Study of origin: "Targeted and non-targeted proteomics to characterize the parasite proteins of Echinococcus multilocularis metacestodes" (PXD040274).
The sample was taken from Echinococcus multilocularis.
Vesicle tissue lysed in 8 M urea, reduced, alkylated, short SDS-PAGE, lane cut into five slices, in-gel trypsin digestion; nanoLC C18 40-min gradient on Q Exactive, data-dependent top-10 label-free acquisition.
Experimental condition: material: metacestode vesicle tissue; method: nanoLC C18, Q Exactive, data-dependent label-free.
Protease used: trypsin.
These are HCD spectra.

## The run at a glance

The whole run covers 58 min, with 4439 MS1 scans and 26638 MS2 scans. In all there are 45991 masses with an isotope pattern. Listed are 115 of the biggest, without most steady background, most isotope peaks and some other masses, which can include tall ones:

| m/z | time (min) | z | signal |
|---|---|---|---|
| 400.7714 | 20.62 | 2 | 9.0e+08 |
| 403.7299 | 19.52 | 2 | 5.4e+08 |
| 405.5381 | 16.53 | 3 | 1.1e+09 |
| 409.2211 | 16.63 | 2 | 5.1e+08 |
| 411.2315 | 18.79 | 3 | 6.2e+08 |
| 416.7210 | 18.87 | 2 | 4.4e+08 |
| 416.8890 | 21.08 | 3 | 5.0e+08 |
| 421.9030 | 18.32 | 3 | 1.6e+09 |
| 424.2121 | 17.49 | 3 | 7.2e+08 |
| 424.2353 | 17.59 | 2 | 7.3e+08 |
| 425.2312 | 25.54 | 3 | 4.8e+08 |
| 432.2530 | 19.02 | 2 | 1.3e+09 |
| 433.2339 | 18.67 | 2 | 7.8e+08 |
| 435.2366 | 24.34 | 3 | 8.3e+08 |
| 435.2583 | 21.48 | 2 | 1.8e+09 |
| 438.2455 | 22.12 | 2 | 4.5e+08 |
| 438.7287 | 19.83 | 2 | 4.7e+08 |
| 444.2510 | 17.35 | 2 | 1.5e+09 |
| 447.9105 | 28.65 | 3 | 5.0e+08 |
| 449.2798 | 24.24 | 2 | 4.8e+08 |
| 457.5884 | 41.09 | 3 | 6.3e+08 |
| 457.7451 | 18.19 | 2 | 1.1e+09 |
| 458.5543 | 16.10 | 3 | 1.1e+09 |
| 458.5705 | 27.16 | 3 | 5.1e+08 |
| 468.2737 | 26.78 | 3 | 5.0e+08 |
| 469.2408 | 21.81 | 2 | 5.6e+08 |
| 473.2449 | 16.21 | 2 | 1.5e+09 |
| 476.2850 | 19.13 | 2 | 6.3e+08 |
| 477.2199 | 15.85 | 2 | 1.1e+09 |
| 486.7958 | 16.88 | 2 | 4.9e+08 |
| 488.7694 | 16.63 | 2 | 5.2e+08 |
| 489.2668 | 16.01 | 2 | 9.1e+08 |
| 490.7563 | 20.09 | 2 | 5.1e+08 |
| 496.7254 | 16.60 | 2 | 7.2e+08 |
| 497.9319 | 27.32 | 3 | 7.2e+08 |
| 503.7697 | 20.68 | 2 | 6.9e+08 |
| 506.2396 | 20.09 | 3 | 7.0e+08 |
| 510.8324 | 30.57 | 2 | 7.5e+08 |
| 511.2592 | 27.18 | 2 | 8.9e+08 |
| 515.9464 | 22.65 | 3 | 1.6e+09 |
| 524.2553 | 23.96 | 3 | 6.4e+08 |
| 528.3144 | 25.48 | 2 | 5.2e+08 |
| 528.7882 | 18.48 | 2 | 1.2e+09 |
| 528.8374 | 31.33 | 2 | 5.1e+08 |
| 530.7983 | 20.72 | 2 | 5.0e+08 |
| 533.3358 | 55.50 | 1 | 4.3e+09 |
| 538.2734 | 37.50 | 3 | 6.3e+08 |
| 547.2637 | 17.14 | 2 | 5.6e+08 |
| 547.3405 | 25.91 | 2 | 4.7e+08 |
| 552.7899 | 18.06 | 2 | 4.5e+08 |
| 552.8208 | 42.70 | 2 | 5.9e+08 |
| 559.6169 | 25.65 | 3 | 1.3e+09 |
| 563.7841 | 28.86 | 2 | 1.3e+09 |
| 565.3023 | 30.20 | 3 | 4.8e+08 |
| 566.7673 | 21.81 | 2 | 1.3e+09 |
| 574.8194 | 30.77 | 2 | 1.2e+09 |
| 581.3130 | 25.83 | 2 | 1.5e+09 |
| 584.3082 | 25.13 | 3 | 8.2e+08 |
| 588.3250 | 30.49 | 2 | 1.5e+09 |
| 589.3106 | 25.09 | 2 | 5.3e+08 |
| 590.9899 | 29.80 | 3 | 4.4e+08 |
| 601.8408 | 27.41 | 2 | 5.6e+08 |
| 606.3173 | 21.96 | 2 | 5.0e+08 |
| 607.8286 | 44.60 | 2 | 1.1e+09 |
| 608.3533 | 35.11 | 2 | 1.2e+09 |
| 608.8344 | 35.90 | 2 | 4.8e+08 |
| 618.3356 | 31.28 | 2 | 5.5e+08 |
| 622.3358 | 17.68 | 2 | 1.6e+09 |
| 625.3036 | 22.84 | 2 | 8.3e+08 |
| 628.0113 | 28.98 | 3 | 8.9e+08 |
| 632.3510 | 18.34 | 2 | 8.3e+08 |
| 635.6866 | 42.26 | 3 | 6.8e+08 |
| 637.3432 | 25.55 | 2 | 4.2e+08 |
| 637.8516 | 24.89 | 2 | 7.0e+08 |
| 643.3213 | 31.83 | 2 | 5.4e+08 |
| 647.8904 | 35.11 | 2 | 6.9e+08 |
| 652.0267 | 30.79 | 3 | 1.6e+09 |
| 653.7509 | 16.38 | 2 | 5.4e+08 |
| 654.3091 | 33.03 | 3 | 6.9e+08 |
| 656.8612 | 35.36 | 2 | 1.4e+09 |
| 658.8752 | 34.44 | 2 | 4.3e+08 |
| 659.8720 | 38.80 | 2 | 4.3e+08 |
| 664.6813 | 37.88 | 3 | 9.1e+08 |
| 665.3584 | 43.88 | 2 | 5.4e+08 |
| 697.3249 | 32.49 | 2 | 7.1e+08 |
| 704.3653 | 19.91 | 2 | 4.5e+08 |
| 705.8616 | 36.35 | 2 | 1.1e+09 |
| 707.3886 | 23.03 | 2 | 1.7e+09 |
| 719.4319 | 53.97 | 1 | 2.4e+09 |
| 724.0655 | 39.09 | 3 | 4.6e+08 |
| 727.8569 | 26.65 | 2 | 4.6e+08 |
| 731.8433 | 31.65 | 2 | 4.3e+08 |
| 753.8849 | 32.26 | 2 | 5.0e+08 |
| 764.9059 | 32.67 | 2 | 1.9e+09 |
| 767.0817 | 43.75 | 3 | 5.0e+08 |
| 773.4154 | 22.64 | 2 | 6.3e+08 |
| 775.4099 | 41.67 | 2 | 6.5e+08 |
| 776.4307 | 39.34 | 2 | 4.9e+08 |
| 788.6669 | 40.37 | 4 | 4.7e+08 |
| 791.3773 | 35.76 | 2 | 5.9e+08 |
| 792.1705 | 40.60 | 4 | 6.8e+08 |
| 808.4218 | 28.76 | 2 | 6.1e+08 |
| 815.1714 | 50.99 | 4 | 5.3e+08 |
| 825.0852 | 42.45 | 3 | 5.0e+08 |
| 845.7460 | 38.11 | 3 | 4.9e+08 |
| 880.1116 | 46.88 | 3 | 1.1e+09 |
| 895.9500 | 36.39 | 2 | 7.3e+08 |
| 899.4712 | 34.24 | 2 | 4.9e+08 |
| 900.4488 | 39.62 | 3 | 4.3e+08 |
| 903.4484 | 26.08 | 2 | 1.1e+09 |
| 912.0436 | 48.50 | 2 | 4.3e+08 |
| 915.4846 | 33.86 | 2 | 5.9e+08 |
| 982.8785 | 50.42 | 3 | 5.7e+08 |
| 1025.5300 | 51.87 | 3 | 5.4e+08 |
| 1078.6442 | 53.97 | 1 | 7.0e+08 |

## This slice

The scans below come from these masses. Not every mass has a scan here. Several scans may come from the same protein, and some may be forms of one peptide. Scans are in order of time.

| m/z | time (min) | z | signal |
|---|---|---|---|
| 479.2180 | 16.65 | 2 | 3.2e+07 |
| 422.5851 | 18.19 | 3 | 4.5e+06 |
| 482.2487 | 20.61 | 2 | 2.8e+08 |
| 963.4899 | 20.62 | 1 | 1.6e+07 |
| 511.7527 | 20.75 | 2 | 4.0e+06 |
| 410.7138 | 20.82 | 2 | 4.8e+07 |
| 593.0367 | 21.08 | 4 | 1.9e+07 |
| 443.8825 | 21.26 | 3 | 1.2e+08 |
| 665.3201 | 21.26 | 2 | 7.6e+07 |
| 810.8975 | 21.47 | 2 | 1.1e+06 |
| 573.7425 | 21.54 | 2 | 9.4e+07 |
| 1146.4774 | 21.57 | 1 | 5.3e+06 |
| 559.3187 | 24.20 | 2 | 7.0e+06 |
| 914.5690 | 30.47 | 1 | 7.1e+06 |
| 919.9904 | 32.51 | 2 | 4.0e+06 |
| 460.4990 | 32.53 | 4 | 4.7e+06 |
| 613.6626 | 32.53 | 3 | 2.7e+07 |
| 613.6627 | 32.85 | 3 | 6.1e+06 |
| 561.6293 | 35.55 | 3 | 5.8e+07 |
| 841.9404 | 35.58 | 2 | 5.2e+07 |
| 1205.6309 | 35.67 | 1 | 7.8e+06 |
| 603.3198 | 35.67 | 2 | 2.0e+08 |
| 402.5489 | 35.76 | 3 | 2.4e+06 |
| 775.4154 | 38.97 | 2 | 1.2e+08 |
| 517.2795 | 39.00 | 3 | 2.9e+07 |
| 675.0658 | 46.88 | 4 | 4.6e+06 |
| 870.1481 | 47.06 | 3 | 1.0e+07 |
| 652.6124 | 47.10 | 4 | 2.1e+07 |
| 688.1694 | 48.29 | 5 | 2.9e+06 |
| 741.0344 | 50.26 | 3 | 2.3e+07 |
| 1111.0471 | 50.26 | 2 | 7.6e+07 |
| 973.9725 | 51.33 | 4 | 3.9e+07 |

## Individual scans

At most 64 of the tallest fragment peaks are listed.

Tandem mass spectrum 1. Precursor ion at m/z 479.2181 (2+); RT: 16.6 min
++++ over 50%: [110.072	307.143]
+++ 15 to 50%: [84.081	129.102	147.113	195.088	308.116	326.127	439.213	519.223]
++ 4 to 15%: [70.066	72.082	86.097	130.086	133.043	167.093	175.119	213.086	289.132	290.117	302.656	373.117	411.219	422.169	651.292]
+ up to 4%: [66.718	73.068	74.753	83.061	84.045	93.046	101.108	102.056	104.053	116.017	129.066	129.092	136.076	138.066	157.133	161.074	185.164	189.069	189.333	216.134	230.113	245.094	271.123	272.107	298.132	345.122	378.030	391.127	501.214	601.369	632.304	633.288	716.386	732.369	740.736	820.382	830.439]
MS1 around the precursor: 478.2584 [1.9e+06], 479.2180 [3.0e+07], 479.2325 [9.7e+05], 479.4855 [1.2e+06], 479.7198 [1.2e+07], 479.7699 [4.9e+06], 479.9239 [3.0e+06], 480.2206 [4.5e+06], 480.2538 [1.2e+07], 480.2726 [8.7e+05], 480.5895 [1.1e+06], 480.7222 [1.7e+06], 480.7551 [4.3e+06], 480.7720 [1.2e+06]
Fragment ions:
y1 147.11
y2 307.14
y3 422.17
y4 519.22
y5 632.30
b2 195.09
b3 326.13
b4 439.21
b6 651.29
y1-H2O 129.10
y1-NH3 130.09
y2-H2O 289.13
y2-NH3 290.12
y4-H2O 501.21
b3-H2O 308.12
b6-H2O 633.29
a2 167.09
a3 298.13
a4 411.22
int(GM-CO) 161.07
int(GM) 189.07
int(PD) 213.09
int(PDC[+57.0215]) 373.12
immonium P 70.07
immonium K-NH3 84.08
immonium L/I 86.10
immonium K 101.11
immonium M 104.05
immonium H 110.07
immonium C(cam) 133.04
Potential peptides:
1. HGMIPDC[+57.0215]K - 99%
Source protein: glutathione transferase (EMGST1, Q27653)

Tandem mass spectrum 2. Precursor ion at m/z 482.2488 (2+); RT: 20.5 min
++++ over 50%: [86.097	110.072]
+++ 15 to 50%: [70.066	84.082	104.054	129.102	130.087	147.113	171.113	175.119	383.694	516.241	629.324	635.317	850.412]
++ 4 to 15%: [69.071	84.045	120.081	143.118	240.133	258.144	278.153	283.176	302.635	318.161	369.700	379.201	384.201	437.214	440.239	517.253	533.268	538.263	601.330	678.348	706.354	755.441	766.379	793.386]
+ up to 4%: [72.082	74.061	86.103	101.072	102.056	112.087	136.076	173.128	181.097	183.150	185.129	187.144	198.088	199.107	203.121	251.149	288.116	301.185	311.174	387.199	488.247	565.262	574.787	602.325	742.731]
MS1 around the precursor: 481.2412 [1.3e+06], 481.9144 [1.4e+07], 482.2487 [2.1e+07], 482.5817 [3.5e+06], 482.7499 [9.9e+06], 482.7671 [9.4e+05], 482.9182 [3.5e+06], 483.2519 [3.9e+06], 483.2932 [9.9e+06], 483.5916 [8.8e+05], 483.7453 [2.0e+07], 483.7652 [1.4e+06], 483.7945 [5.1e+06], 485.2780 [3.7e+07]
Fragment ions:
y1 175.12
y3 437.21
y4 538.26
y5 635.32
y5²⁺ 318.16
y6 706.35
y7 793.39
y8 850.41
b2 171.11
b3 258.14
b3-H2O 240.13
b4-H2O 311.17
a2 143.12
int(PT-H2O) 181.10
int(PT) 199.11
immonium P 70.07
immonium T 74.06
immonium L/I 86.10
immonium R-NH3 112.09
immonium F 120.08
Potential peptides:
1. IGSAPTFDR - 99%
Source protein: glutathione transferase (EMGST1, Q27653)

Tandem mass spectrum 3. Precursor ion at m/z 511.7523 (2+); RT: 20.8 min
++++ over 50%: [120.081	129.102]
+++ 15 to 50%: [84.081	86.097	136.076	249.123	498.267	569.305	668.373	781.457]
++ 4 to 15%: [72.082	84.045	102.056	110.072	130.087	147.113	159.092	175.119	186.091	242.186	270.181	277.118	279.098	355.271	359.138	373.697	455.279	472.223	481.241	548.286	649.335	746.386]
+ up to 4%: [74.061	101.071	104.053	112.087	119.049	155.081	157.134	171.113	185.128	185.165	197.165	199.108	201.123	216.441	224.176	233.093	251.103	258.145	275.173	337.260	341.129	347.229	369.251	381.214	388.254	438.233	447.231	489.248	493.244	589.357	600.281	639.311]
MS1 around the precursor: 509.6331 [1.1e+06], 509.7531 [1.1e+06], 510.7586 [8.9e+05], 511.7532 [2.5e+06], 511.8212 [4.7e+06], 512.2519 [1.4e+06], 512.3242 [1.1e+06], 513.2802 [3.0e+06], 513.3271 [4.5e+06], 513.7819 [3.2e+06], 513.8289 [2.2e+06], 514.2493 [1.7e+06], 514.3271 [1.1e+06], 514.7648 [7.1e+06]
Fragment ions:
y1 147.11
y2 275.17
y3 388.25
y4 548.29
y5 649.34
y6 746.39
y6²⁺ 373.70
b2 277.12
y1-H2O 129.10
y1-NH3 130.09
y2-NH3 258.15
a2 249.12
int(PTC[+57.0215]-H2O) 341.13
int(PTC[+57.0215]) 359.14
int(PTC[+57.0215]L) 472.22
int(PTC[+57.0215]LQ) 600.28
immonium T 74.06
immonium E-H2O 84.05
immonium K-NH3 84.08
immonium L/I 86.10
immonium Q 101.07
immonium E 102.06
immonium F 120.08
Potential peptides:
1. FEPTC[+57.0215]LQK - 99%
Source protein: a variant or close relative of glutathione transferase (EMGST1, Q27653)
Likely interfering peptide: IKIVAPPER (2+), giving y1 175.12, b2 242.19, b3 355.27, y4 498.27, y5 569.31, y6 668.37, y7 781.46

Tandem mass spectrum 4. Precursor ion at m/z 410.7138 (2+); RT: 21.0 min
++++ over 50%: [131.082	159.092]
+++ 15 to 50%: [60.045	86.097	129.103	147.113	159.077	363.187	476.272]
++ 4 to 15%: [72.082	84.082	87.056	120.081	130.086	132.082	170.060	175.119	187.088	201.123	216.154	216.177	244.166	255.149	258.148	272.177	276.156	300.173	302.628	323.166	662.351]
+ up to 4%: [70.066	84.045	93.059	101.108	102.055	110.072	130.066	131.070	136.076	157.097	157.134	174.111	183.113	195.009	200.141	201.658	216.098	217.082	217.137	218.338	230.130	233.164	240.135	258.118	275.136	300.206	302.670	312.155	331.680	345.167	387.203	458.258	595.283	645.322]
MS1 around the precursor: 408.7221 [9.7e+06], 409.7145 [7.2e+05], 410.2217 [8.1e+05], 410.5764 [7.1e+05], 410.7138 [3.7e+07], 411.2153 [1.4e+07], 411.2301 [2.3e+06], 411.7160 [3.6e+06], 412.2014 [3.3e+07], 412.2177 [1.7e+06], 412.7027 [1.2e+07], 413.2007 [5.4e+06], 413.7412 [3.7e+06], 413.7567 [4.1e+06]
Fragment ions:
y1 147.11
y2 276.16
y3 363.19
y4 476.27
y5 662.35
y5²⁺ 331.68
b2 159.08
y1-H2O 129.10
y1-NH3 130.09
y2-H2O 258.15
y4-H2O 458.26
y5-NH3 645.32
y5-NH3²⁺ 323.17
a1 60.05
a2 131.08
int(LS-H2O) 183.11
int(LS) 201.12
int(SE) 217.08
int(WL-CO) 272.18
int(WL) 300.17
int(WLS) 387.20
immonium E-H2O 84.05
immonium K-NH3 84.08
immonium L/I 86.10
immonium K 101.11
immonium E 102.06
immonium W 159.09
Potential peptides:
1. SAWLSEK - 99%
Source protein: glutathione transferase (EMGST1, Q27653)

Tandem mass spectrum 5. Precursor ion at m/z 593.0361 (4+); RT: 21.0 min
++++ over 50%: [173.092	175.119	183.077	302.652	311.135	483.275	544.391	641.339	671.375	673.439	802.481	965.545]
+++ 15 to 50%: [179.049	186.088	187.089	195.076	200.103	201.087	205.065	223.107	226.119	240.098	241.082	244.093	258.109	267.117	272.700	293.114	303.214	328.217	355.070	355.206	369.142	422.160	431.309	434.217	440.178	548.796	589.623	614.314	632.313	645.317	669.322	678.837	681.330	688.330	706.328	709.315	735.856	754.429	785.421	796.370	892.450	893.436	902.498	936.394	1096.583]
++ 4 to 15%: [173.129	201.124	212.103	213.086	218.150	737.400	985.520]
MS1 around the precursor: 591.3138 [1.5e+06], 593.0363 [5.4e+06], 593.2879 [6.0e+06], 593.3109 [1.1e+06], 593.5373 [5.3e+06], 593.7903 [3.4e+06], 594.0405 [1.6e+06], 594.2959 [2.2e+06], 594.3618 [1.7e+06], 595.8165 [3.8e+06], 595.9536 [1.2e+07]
Fragment ions: no assignments
Potential peptides: no reliable match

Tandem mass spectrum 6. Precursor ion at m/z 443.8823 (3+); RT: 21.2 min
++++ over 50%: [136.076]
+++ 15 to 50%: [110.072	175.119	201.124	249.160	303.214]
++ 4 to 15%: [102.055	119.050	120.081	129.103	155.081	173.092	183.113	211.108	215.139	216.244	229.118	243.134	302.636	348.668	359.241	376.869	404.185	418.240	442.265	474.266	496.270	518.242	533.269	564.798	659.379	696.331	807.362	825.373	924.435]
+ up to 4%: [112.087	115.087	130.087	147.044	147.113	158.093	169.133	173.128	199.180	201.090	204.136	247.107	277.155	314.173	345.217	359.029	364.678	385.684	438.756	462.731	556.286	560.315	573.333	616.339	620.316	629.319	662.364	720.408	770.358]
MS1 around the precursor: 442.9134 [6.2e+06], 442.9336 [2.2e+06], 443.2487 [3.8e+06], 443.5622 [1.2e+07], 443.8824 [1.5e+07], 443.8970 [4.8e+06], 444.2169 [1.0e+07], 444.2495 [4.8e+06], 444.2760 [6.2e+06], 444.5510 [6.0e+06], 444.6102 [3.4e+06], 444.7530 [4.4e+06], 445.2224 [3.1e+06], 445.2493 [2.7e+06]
Fragment ions:
y1 175.12
y2 303.21
y3 418.24
y4 533.27
y5 696.33
y5²⁺ 348.67
y6 825.37
y7 924.44
b2 277.16
y1-NH3 158.09
y6-H2O 807.36
y6-H2O²⁺ 404.19
y8-H2O²⁺ 518.24
a2 249.16
int(EV-CO) 201.12
int(EV-H2O) 211.11
int(LE-CO) 215.14
int(EV) 229.12
int(LE) 243.13
immonium E 102.06
immonium R-NH3 112.09
immonium Y 136.08
Potential peptides:
1. YLEVEYDDKR - 99%
Source protein: glutathione transferase (EMGST1, Q27653)

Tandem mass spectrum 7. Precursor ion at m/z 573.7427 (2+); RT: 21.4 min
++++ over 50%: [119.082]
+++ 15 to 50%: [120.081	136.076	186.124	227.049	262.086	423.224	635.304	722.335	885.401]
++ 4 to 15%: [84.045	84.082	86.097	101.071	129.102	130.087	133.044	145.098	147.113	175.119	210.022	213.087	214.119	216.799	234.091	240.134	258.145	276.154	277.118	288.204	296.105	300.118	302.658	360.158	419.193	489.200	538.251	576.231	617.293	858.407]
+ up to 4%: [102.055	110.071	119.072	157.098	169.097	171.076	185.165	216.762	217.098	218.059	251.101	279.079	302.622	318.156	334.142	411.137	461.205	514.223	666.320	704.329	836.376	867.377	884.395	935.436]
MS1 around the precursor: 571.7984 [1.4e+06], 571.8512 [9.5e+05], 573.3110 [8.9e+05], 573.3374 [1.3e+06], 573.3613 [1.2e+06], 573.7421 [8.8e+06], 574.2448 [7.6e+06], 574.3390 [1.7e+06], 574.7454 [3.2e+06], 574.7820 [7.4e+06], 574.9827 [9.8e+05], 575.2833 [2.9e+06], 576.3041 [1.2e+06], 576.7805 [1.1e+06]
Fragment ions:
y1 147.11
y2 276.15
y3 423.22
y4 538.25
y5 635.30
y5²⁺ 318.16
y6 722.34
y7 885.40
b2 262.09
y1-H2O 129.10
y1-NH3 130.09
y2-H2O 258.15
y5-H2O 617.29
y6-H2O 704.33
a2 234.09
int(PD) 213.09
int(YS) 251.10
int(FE) 277.12
int(SPD) 300.12
int(PDF) 360.16
int(PDFE) 489.20
immonium E-H2O 84.05
immonium K-NH3 84.08
immonium E 102.06
immonium F 120.08
immonium C(cam) 133.04
immonium Y 136.08
Potential peptides:
1. TC[+57.0215]YSPDFEK - 99%
Source protein: glutathione transferase (EMGST1, Q27653)

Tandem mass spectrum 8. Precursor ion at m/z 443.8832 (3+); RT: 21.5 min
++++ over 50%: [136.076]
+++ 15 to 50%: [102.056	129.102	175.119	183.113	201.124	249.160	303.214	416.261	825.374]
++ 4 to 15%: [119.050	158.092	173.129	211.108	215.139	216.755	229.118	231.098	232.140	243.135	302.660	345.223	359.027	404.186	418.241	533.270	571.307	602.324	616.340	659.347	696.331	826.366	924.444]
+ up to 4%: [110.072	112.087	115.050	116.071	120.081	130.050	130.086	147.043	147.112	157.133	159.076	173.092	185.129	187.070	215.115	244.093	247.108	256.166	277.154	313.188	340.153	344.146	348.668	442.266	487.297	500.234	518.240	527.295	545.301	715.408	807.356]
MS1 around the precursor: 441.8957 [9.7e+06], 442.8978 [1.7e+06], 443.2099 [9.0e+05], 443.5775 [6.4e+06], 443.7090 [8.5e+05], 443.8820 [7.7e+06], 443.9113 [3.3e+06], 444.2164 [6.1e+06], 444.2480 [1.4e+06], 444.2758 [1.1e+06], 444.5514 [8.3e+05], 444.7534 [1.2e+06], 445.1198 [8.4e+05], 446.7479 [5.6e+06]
The same precursor as scan 6 and at about the same time. The peaks in common include that scan's y1, y2, y3, y4, y5, y5²⁺, y6 and y7.
Fragment ions:
y1 175.12
y2 303.21
y3 418.24
y4 533.27
y5 696.33
y5²⁺ 348.67
y6 825.37
y7 924.44
b2 277.15
y1-NH3 158.09
y5-NH3²⁺ 340.15
y6-H2O 807.36
y6-H2O²⁺ 404.19
y8-H2O²⁺ 518.24
a2 249.16
int(EV-CO) 201.12
int(EV-H2O) 211.11
int(LE-CO) 215.14
int(EV) 229.12
int(LE) 243.14
immonium E 102.06
immonium R-NH3 112.09
immonium Y 136.08
Potential peptides:
1. YLEVEYDDKR - 99%
Source protein: glutathione transferase (EMGST1, Q27653)
Likely interfering peptide: VKVDEVGGEALGR (3+), giving y2 232.14, y3 345.22, y4 416.26, b4 442.27, y5 545.30, b5 571.31, y6 602.32, y7 659.35

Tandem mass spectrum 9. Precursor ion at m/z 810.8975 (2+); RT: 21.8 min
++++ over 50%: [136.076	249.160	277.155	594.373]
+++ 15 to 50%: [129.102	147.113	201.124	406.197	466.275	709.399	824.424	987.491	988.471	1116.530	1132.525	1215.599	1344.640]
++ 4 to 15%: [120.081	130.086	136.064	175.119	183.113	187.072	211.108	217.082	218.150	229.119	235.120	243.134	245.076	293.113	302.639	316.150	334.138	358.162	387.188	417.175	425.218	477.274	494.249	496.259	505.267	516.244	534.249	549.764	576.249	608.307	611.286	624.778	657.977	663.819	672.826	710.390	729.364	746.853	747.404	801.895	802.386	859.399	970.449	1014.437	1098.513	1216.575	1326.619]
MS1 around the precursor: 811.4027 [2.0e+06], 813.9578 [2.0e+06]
Relative to scan 8, the neutral mass is about 291.15 Da heavier. Shared peaks include scan 8's b2. Shifted by that mass: scan 8's y1 to 466.28 (y3 here), y2 to 594.37 (y4 here), y3 to 709.40 (y5 here), y4 to 824.42 (y6 here), y5 to 987.49 (y7 here).
Fragment ions:
y1 147.11
y3 466.28
y4 594.37
y5 709.40
y6 824.42
y7 987.49
y7²⁺ 494.25
y8 1116.53
y9 1215.60
y9²⁺ 608.31
y10 1344.64
y10²⁺ 672.83
y11²⁺ 729.36
b2 277.16
b3 406.20
b4 505.27
y1-H2O 129.10
y1-NH3 130.09
y8-H2O 1098.51
y8-H2O²⁺ 549.76
y10-H2O 1326.62
y10-H2O²⁺ 663.82
a2 249.16
a4 477.27
precursor-H2O²⁺ 801.90
precursor-NH3²⁺ 802.39
int(EV-CO) 201.12
int(EV-H2O) 211.11
int(EV) 229.12
int(LE) 243.13
int(EY) 293.11
int(EVE) 358.16
immonium Y 136.08
Potential peptides:
1. YLEVEYDDKRYK - 99%
Source protein: glutathione transferase (EMGST1, Q27653)

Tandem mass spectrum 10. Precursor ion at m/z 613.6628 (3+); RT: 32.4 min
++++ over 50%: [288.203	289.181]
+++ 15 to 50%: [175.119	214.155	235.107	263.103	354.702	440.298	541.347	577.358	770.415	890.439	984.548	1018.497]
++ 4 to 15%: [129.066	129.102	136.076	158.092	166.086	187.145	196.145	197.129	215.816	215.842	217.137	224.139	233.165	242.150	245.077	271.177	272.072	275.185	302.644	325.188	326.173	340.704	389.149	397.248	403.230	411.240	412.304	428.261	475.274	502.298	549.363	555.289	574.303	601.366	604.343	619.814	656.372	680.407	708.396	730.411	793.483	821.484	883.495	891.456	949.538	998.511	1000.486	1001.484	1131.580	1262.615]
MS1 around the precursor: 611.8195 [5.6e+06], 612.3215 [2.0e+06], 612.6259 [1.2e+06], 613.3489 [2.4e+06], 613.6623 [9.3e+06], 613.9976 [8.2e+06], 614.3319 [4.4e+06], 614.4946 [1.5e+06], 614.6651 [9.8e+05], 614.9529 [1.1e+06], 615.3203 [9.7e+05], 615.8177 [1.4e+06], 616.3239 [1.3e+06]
Fragment ions:
y1 175.12
y2 288.20
y3 403.23
y4 502.30
y5 601.37
y6 730.41
y7 890.44
y8 1018.50
y9 1131.58
y10 1262.62
b4 440.30
b5 577.36
b5²⁺ 289.18
b6 708.40
b6²⁺ 354.70
b7 821.48
b7²⁺ 411.24
b8 949.54
b8²⁺ 475.27
b9²⁺ 555.29
b10²⁺ 619.81
y1-NH3 158.09
y2-NH3 271.18
y8-H2O 1000.49
a4 412.30
a5 549.36
a7 793.48
int(LQ-CO) 214.16
int(LQ) 242.15
int(C[+57.0215]EV) 389.15
Potential peptides:
1. RAVLHMLQC[+57.0215]EVVDLR - 99%
Source protein: glutathione transferase (EMGST1, Q27653)

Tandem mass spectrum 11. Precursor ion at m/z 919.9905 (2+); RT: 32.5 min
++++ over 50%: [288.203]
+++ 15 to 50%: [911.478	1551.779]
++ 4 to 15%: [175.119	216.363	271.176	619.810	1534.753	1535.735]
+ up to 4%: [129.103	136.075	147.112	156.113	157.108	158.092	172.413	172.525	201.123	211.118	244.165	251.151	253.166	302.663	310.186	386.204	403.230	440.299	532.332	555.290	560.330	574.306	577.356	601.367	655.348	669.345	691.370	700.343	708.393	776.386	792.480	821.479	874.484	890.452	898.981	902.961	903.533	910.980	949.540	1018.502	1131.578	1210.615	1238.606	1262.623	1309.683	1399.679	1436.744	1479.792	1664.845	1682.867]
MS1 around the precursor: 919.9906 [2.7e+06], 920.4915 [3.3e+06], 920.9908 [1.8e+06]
The same neutral mass as scan 10, at another charge and at about the same time. Shared peaks include scan 10's b10²⁺, y1, y2, y3, y5, y8, y9 and y10.
Fragment ions:
y1 175.12
y2 288.20
y3 403.23
y5 601.37
y8 1018.50
y9 1131.58
y10 1262.62
y11 1399.68
y11²⁺ 700.34
y14 1682.87
b4 440.30
b5 577.36
b6 708.39
b7 821.48
b8 949.54
b9²⁺ 555.29
b10 1238.61
b10²⁺ 619.81
b11²⁺ 669.35
b12 1436.74
b13 1551.78
b13²⁺ 776.39
b14 1664.85
y1-H2O 157.11
y1-NH3 158.09
y2-NH3 271.18
y3-NH3 386.20
b2-NH3 211.12
b3-NH3 310.19
b5-NH3 560.33
b6-NH3 691.37
b13-NH3 1534.75
a10 1210.62
precursor-H2O²⁺ 910.98
precursor-NH3²⁺ 911.48
int(LH) 251.15
Potential peptides:
1. RAVLHMLQC[+57.0215]EVVDLR - 99%
Source protein: glutathione transferase (EMGST1, Q27653)

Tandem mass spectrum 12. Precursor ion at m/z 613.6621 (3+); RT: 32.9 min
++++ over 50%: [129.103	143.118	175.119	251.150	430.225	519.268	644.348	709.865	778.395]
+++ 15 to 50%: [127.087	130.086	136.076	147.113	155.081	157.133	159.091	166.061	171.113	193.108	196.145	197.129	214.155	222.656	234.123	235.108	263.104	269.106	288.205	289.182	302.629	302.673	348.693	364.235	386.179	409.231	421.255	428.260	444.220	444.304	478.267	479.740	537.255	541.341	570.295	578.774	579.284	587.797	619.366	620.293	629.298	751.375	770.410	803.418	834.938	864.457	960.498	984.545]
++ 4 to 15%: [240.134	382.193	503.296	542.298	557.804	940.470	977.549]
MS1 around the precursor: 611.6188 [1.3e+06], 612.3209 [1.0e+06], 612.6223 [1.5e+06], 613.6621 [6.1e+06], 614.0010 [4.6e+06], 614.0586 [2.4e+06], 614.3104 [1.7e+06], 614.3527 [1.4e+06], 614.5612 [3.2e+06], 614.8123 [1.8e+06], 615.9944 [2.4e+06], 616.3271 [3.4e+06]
Fragment ions: no assignments
Potential peptides: not identified

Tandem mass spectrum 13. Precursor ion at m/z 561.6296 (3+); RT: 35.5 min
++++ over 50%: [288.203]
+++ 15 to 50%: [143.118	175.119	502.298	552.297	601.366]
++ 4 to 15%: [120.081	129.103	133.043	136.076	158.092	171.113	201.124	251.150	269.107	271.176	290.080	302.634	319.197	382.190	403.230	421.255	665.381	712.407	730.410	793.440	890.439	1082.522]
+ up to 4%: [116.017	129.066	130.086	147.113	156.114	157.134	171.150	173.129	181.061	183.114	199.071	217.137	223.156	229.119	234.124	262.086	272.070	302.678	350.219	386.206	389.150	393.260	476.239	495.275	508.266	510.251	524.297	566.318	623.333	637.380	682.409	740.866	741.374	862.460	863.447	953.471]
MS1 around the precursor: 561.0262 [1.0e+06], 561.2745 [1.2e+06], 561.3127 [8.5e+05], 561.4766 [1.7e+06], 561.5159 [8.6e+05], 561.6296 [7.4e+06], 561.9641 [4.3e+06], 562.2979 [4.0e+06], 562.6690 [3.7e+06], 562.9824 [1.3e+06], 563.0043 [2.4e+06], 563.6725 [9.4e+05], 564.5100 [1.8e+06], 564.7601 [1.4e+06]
Relative to scan 11, the neutral mass is about 156.10 Da lighter. Recurring here: scan 11's y1, y2, y3 and y5. Moved by the same mass: that scan's b5 to 421.26 (b4 here), b6 to 552.30 (b5 here), b7 to 665.38 (b6 here), b8 to 793.44 (b7 here), b10 to 1082.52 (b9 here).
Fragment ions:
y1 175.12
y2 288.20
y3 403.23
y4 502.30
y5 601.37
y6 730.41
y7 890.44
b2 171.11
b4 421.26
b5 552.30
b6 665.38
b7 793.44
b8 953.47
b9 1082.52
y1-NH3 158.09
y2-NH3 271.18
y3-NH3 386.21
a2 143.12
a4 393.26
int(EV-CO) 201.12
int(LH-CO) 223.16
int(EV) 229.12
int(LH) 251.15
int(C[+57.0215]E-CO) 262.09
int(HM) 269.11
int(C[+57.0215]E-H2O) 272.07
int(C[+57.0215]E) 290.08
int(VLH) 350.22
int(LHM) 382.19
int(C[+57.0215]EV) 389.15
int(LHML) 495.28
int(HMLQ) 510.25
immonium C(cam) 133.04
Potential peptides:
1. AVLHMLQC[+57.0215]EVVDLR - 99%
Source protein: glutathione transferase (EMGST1, Q27653)

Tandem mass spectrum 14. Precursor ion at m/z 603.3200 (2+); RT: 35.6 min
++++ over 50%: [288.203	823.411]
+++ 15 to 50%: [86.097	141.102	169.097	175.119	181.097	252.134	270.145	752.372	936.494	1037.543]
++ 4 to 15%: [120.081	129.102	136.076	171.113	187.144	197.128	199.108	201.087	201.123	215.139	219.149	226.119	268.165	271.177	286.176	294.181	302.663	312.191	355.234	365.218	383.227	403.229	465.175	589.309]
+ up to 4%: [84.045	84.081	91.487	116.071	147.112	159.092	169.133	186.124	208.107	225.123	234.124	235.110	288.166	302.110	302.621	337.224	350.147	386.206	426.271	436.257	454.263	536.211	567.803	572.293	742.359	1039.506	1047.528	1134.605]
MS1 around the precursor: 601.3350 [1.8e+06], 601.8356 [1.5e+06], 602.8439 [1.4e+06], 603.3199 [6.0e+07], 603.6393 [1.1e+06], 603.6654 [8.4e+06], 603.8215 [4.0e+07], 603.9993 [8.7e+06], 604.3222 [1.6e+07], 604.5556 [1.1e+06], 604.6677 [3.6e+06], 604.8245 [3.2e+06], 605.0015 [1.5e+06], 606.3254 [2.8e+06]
Fragment ions:
y1 175.12
y2 288.20
y3 403.23
y4 589.31
y5 752.37
y6 823.41
y7 936.49
y8 1037.54
y9 1134.61
y9²⁺ 567.80
b2 169.10
b3 270.15
b4 383.23
b5 454.26
y2-NH3 271.18
y3-NH3 386.21
b3-H2O 252.13
b4-H2O 365.22
b5-H2O 436.26
a2 141.10
a4 355.23
a5 426.27
int(PT-CO) 171.11
int(PT-H2O) 181.10
int(TL-CO) 187.14
int(TL-H2O) 197.13
int(PT) 199.11
int(TL) 215.14
int(AY) 235.11
int(TLA-H2O) 268.17
int(TLA) 286.18
int(PTL-H2O) 294.18
int(PTL) 312.19
int(YW) 350.15
int(YWD) 465.18
int(AYWD) 536.21
immonium L/I 86.10
immonium Y 136.08
immonium W 159.09
Potential peptides:
1. APTLAYWDIR - 99%
Source protein: glutathione transferase (EMGST1, Q27653)

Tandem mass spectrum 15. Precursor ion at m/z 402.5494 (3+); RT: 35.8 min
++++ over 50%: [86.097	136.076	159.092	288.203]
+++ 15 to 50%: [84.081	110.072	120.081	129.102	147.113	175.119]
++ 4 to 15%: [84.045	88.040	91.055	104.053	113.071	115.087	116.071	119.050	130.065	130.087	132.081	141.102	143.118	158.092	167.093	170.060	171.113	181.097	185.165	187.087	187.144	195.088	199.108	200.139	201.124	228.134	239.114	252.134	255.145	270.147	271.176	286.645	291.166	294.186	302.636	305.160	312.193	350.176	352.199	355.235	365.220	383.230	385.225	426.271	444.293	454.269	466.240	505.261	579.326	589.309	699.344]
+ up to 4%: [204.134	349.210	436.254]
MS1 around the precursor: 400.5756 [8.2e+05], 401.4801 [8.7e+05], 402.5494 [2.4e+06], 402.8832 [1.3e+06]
Same neutral mass as scan 14, at another charge and at about the same time. Shared peaks include that scan's b3, b4, b5, y1, y2 and y4.
Fragment ions:
y1 175.12
y2 288.20
y4 589.31
b3 270.15
b4 383.23
b5 454.27
y1-NH3 158.09
y2-NH3 271.18
y3-H2O 385.23
y4-NH3²⁺ 286.65
b3-H2O 252.13
b4-H2O 365.22
b5-H2O 436.25
a2 141.10
a4 355.24
a5 426.27
int(PT-CO) 171.11
int(PT-H2O) 181.10
int(PT) 199.11
int(PTL) 312.19
immonium L/I 86.10
immonium D 88.04
immonium Y 136.08
immonium W 159.09
Potential peptides:
1. APTLAYWDIR - 99%
Source protein: glutathione transferase (EMGST1, Q27653)

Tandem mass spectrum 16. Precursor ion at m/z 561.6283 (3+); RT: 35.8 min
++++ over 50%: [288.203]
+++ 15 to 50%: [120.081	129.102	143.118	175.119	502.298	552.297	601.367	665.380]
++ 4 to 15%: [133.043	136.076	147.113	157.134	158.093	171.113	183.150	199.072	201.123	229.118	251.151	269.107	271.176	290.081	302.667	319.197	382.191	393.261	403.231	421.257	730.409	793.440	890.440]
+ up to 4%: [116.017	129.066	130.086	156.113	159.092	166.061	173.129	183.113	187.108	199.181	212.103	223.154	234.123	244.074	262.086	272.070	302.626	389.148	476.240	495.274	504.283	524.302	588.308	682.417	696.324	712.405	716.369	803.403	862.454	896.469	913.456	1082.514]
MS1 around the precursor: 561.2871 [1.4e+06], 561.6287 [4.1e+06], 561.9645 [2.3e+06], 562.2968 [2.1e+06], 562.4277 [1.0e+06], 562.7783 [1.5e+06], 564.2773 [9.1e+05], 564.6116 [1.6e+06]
The same precursor as scan 13 and at about the same time. The peaks in common include that scan's b9, y1, y2, y3, y4, y5, y6 and y7.
Fragment ions:
y1 175.12
y2 288.20
y3 403.23
y4 502.30
y5 601.37
y6 730.41
y7 890.44
b2 171.11
b4 421.26
b5 552.30
b6 665.38
b7 793.44
b9 1082.51
y1-NH3 158.09
y2-NH3 271.18
y6-H2O 712.41
a2 143.12
a4 393.26
a5 524.30
int(EV-CO) 201.12
int(LH-CO) 223.15
int(EV) 229.12
int(LH) 251.15
int(C[+57.0215]E-CO) 262.09
int(HM) 269.11
int(C[+57.0215]E-H2O) 272.07
int(C[+57.0215]E) 290.08
int(LHM) 382.19
int(C[+57.0215]EV) 389.15
int(LHML) 495.27
immonium C(cam) 133.04
Potential peptides:
1. AVLHMLQC[+57.0215]EVVDLR - 99%
Source protein: glutathione transferase (EMGST1, Q27653)

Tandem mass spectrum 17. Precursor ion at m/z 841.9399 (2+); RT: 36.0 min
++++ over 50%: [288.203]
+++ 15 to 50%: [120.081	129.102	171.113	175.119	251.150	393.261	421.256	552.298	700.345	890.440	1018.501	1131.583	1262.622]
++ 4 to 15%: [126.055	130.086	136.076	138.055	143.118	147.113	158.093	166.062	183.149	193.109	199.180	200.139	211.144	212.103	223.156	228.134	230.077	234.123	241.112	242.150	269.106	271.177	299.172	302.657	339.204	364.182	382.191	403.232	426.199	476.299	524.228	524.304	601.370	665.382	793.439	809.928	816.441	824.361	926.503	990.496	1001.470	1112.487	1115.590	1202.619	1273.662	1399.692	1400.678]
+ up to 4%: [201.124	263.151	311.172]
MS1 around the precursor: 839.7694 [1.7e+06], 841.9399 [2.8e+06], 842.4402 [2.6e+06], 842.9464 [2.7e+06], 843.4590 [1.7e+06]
The same neutral mass as scan 13, in a different charge state. The peaks in common include scan 13's b5, b6, b7, y1, y2, y3, y5 and y7.
Fragment ions:
y1 175.12
y2 288.20
y3 403.23
y5 601.37
y7 890.44
y8 1018.50
y9 1131.58
y10 1262.62
y11 1399.69
y11²⁺ 700.35
b2 171.11
b4 421.26
b5 552.30
b6 665.38
b7 793.44
y1-NH3 158.09
y2-NH3 271.18
y8-NH3 1001.47
a2 143.12
a4 393.26
a5 524.30
int(LH-CO) 223.16
int(HM-CO) 241.11
int(LQ) 242.15
int(LH) 251.15
int(HM) 269.11
int(LHM) 382.19
Potential peptides:
1. AVLHMLQC[+57.0215]EVVDLR - 99%
Source protein: glutathione transferase (EMGST1, Q27653)

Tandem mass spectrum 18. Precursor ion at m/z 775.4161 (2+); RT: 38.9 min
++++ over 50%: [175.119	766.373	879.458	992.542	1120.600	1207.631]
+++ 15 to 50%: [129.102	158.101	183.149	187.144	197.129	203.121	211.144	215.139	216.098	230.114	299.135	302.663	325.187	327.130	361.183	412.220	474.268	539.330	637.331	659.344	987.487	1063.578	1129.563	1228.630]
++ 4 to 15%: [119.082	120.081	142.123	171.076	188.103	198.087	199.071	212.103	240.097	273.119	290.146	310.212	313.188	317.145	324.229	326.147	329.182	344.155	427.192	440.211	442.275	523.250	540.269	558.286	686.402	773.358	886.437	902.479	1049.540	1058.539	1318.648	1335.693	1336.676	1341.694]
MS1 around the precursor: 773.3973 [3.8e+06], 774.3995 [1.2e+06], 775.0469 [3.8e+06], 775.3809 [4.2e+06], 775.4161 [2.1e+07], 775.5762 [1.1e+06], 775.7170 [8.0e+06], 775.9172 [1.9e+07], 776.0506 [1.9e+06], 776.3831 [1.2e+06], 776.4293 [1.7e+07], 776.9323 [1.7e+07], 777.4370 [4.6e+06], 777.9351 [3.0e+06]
Fragment ions:
y1 175.12
y2 290.15
y3 361.18
y4 474.27
y5 637.33
y6 766.37
y7 879.46
y8 992.54
y9 1063.58
y10 1120.60
y11 1207.63
y12 1335.69
b2 215.14
b6 558.29
y2-NH3 273.12
y3-NH3 344.16
y12-H2O²⁺ 659.34
b2-H2O 197.13
b3-H2O 325.19
b4-H2O 412.22
a2 187.14
int(QS-CO) 188.10
int(QS-H2O) 198.09
int(TQ-H2O) 212.10
int(QS) 216.10
int(TQ) 230.11
int(TQS-H2O) 299.14
int(TQS) 317.15
int(SGAI) 329.18
Potential peptides:
1. LTQSGAILEYIADR - 99%
Source protein: glutathione transferase (EMGST1, Q27653)

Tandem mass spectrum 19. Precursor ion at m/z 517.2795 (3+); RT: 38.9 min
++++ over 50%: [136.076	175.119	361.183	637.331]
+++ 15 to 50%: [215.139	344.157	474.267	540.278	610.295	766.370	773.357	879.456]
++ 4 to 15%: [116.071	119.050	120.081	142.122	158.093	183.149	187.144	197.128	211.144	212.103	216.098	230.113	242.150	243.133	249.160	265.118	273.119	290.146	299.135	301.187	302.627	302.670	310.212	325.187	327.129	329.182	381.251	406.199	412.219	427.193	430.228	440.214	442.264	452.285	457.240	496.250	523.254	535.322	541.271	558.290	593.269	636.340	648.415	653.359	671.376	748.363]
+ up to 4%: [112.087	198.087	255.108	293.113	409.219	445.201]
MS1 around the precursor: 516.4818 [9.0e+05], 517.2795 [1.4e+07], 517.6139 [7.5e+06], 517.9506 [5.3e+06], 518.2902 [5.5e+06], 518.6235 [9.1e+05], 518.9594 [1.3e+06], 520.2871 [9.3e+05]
Same neutral mass as scan 18, at another charge and at about the same time. Shared peaks include that scan's b6, y1, y2, y3, y4, y5, y6 and y7.
Fragment ions:
y1 175.12
y2 290.15
y3 361.18
y4 474.27
y5 637.33
y6 766.37
y7 879.46
b2 215.14
b4 430.23
b6 558.29
b7 671.38
y1-NH3 158.09
y2-NH3 273.12
y3-NH3 344.16
y4-NH3 457.24
y6-H2O 748.36
b2-H2O 197.13
b3-H2O 325.19
b4-H2O 412.22
b6-H2O 540.28
b7-H2O 653.36
a2 187.14
int(QS-H2O) 198.09
int(TQ-H2O) 212.10
int(QS) 216.10
int(TQ) 230.11
int(GAI) 242.15
int(LE) 243.13
int(EY-CO) 265.12
int(EY) 293.11
int(SGAI) 329.18
int(LEY) 406.20
immonium R-NH3 112.09
immonium Y 136.08
Potential peptides:
1. LTQSGAILEYIADR - 99%
Source protein: glutathione transferase (EMGST1, Q27653)
Likely interfering peptide: LPIVAATIYNSSFR (3+), giving b2 211.14, y3 409.22, y4 496.25, y5 610.30, y6 773.36

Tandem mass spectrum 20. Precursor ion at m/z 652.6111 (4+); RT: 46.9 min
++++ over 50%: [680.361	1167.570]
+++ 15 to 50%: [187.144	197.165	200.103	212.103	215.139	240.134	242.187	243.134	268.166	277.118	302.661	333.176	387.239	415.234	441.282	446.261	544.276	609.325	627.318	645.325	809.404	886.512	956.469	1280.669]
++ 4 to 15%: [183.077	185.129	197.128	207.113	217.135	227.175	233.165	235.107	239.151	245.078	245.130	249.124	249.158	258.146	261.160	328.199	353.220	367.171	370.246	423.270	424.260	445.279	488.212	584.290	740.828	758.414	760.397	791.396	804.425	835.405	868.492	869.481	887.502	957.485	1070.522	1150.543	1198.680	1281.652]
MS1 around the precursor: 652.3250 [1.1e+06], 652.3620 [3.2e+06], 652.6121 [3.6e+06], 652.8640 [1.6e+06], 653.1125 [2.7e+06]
Fragment ions:
y3 333.18
y4 446.26
y5 609.33
y6 680.36
y7 809.40
y8 956.47
y9 1070.52
y10 1167.57
y10²⁺ 584.29
y14²⁺ 804.43
b2 242.19
b8 886.51
b11 1198.68
y2-H2O 258.15
y7-H2O 791.40
y10-NH3 1150.54
y13-NH3²⁺ 760.40
b8-H2O 868.49
b8-NH3 869.48
int(LA) 185.13
int(TL-CO) 187.14
int(TL-H2O) 197.13
int(AQ) 200.10
int(AY-CO) 207.11
int(PN) 212.10
int(TL) 215.14
int(LF-CO) 233.17
int(AY) 235.11
int(FE-CO) 249.12
int(LF) 261.16
int(PGL) 268.17
int(FE) 277.12
int(AQK) 328.20
int(QKL) 370.25
int(PGLF) 415.23
int(LAQK) 441.28
int(PNFE) 488.21
int(PGLFE) 544.28
int(PGLFET) 645.33
Potential peptides:
1. LKPGLFETLAQKLPNFEAYLGEK selected as M+1 - 99%
Source protein: glutathione transferase (EMGST1, Q27653)

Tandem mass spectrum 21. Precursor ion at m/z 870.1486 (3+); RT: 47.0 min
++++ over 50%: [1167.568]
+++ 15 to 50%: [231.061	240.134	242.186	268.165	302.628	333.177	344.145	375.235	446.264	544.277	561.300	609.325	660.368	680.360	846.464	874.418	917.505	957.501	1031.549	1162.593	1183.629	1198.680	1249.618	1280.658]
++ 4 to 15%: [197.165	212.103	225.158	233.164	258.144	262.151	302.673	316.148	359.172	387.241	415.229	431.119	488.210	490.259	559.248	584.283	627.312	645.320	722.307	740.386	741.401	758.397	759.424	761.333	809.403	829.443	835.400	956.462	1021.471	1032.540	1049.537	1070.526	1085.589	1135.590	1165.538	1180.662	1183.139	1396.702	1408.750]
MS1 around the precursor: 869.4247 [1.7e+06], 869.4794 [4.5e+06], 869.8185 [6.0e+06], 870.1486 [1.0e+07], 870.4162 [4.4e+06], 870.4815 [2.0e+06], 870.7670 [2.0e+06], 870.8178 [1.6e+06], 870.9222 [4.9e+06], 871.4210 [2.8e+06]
Fragment ions:
y3 333.18
y4 446.26
y5 609.33
y6 680.36
y7 809.40
y8 956.46
y9 1070.53
y10 1167.57
y10²⁺ 584.28
y11 1280.66
y12 1408.75
y18²⁺ 1049.54
y21²⁺ 1183.14
b2 242.19
b11 1198.68
y2-H2O 258.14
y3-NH3 316.15
b2-NH3 225.16
b11-H2O 1180.66
int(PGL) 268.17
int(PNF) 359.17
int(PNFE) 488.21
int(PGLFE) 544.28
int(PNFEA) 559.25
int(PGLFET) 645.32
Potential peptides:
1. LKPGLFETLAQKLPNFEAYLGEK selected as M+2 - 99%
Source protein: glutathione transferase (EMGST1, Q27653)

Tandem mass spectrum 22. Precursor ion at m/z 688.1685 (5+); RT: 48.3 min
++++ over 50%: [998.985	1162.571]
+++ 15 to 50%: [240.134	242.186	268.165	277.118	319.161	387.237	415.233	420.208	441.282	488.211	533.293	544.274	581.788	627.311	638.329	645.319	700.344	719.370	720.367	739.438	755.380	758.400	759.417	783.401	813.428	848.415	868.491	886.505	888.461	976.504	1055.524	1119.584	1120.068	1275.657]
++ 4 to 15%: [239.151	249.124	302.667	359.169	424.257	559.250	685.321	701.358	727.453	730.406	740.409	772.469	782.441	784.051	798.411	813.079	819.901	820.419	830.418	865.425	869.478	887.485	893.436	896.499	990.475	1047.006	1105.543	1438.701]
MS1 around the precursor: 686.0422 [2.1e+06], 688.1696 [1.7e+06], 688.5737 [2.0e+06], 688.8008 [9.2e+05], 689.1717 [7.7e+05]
Fragment ions:
y3 319.16
y4 420.21
y5 533.29
y6 719.37
y7 848.42
y8 976.50
y9 1105.54
y10 1162.57
y10²⁺ 581.79
y11 1275.66
y11²⁺ 638.33
y12 1438.70
y13²⁺ 755.38
y14²⁺ 819.90
y15²⁺ 893.44
y17²⁺ 998.99
y18²⁺ 1055.52
y19²⁺ 1119.58
y21³⁺ 813.08
b2 242.19
b8 886.51
y6-H2O 701.36
y9-H2O²⁺ 544.27
y17-NH3²⁺ 990.48
y18-NH3²⁺ 1047.01
b8-H2O 868.49
b8-NH3 869.48
int(FE-CO) 249.12
int(PGL) 268.17
int(FE) 277.12
int(PNF) 359.17
int(PGLF) 415.23
int(LAQK) 441.28
int(PNFE) 488.21
int(PNFEA) 559.25
int(PGLFET) 645.32
Potential peptides:
1. LKPGLFETLAQKLPNFEAYLGEKEWLTGDK selected as M+1 - 80%
2. LKPGLFETLAQ[+0.9840]KLPNFEAYLGEKEWLTGDK - 15%
A deamidated peptide is hard to tell from a heavier isotope of the unmodified one.
Source protein: glutathione transferase (EMGST1, Q27653)

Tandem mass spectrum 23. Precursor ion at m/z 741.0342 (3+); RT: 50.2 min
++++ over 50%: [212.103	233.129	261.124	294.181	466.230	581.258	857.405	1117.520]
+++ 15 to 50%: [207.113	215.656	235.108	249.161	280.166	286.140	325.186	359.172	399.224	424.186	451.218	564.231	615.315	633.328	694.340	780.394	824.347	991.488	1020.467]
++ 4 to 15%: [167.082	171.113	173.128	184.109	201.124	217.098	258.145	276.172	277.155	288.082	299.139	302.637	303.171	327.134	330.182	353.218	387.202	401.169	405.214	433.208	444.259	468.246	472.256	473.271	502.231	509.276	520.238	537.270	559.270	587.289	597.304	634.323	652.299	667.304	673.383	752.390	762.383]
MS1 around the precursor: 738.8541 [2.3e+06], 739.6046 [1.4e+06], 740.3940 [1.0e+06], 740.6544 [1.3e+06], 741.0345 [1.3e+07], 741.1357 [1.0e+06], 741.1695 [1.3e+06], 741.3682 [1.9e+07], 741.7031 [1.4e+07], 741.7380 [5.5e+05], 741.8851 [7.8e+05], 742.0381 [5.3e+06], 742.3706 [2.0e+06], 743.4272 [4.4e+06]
Fragment ions:
y2 294.18
y4 466.23
y5 581.26
y6 694.34
y7 857.41
y8 1020.47
y9 1117.52
y9²⁺ 559.27
b2 235.11
b4 405.21
b6 633.33
b7 780.39
b9 991.49
y2-H2O 276.17
y2-NH3 277.16
y5-NH3 564.23
b2-H2O 217.10
b3-H2O 330.18
b4-H2O 387.20
b6-H2O 615.32
b7-H2O 762.38
a2 207.11
int(LG) 171.11
int(SL-CO) 173.13
int(PN-CO) 184.11
int(SL) 201.12
int(PN) 212.10
int(PY-CO) 233.13
int(SLG) 258.15
int(PY) 261.12
int(GLD) 286.14
int(DGD) 288.08
int(YY-CO) 299.14
int(PNL) 325.19
int(YY) 327.13
int(FPN) 359.17
int(LGLD) 399.22
int(IDGD) 401.17
int(PYY) 424.19
int(GLDF) 433.21
int(FPNL) 472.26
int(LPYY) 537.27
int(PYYID) 652.30
Potential peptides:
1. FSLGLDFPNLPYYIDGDFK - 99%
Source protein: glutathione transferase (EMGST1, Q27653)

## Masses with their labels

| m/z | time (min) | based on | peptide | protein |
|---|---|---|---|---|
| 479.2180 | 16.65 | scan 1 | HGMIPDC[+57.0215]K | EMGST1 |
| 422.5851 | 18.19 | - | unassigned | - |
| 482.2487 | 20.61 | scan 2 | IGSAPTFDR | EMGST1 |
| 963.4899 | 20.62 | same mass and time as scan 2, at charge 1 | IGSAPTFDR | EMGST1 |
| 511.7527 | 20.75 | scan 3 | FEPTC[+57.0215]LQK | a variant or close relative of EMGST1 |
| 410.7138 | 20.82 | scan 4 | SAWLSEK | EMGST1 |
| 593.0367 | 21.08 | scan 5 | unassigned | - |
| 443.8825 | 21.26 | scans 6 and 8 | YLEVEYDDKR | EMGST1 |
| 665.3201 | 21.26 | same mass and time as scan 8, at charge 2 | YLEVEYDDKR | EMGST1 |
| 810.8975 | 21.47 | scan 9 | YLEVEYDDKRYK | EMGST1 |
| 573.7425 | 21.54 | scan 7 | TC[+57.0215]YSPDFEK | EMGST1 |
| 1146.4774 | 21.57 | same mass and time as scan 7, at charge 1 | TC[+57.0215]YSPDFEK | EMGST1 |
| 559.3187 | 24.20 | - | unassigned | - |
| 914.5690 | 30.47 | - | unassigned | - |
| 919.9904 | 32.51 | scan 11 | RAVLHMLQC[+57.0215]EVVDLR | EMGST1 |
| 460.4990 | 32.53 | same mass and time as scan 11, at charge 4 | RAVLHMLQC[+57.0215]EVVDLR | EMGST1 |
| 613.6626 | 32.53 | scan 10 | RAVLHMLQC[+57.0215]EVVDLR | EMGST1 |
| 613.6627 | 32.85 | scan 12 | unassigned | - |
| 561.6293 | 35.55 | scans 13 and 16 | AVLHMLQC[+57.0215]EVVDLR | EMGST1 |
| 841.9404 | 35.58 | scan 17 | AVLHMLQC[+57.0215]EVVDLR | EMGST1 |
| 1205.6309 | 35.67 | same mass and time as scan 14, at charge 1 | APTLAYWDIR | EMGST1 |
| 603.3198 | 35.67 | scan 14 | APTLAYWDIR | EMGST1 |
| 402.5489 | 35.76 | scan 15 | APTLAYWDIR | EMGST1 |
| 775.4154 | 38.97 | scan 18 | LTQSGAILEYIADR | EMGST1 |
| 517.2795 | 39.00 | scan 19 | LTQSGAILEYIADR | EMGST1 |
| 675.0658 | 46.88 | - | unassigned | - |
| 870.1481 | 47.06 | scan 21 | LKPGLFETLAQKLPNFEAYLGEK selected as M+2 | EMGST1 |
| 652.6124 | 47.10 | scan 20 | LKPGLFETLAQKLPNFEAYLGEK selected as M+1 | EMGST1 |
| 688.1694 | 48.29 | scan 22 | LKPGLFETLAQKLPNFEAYLGEKEWLTGDK selected as M+1 (uncertain) | EMGST1 |
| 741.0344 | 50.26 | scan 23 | FSLGLDFPNLPYYIDGDFK | EMGST1 |
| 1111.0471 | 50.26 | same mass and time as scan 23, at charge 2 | FSLGLDFPNLPYYIDGDFK | EMGST1 |
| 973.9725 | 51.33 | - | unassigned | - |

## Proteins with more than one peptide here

- Scans 1, 2, 3, 4, 6, 7, 8, 9, 10, 11, 13, 14, 15, 16, 17, 18, 19, 20, 21, 22 and 23: 14 peptides of glutathione transferase (EMGST1, Q27653) or of its close relatives.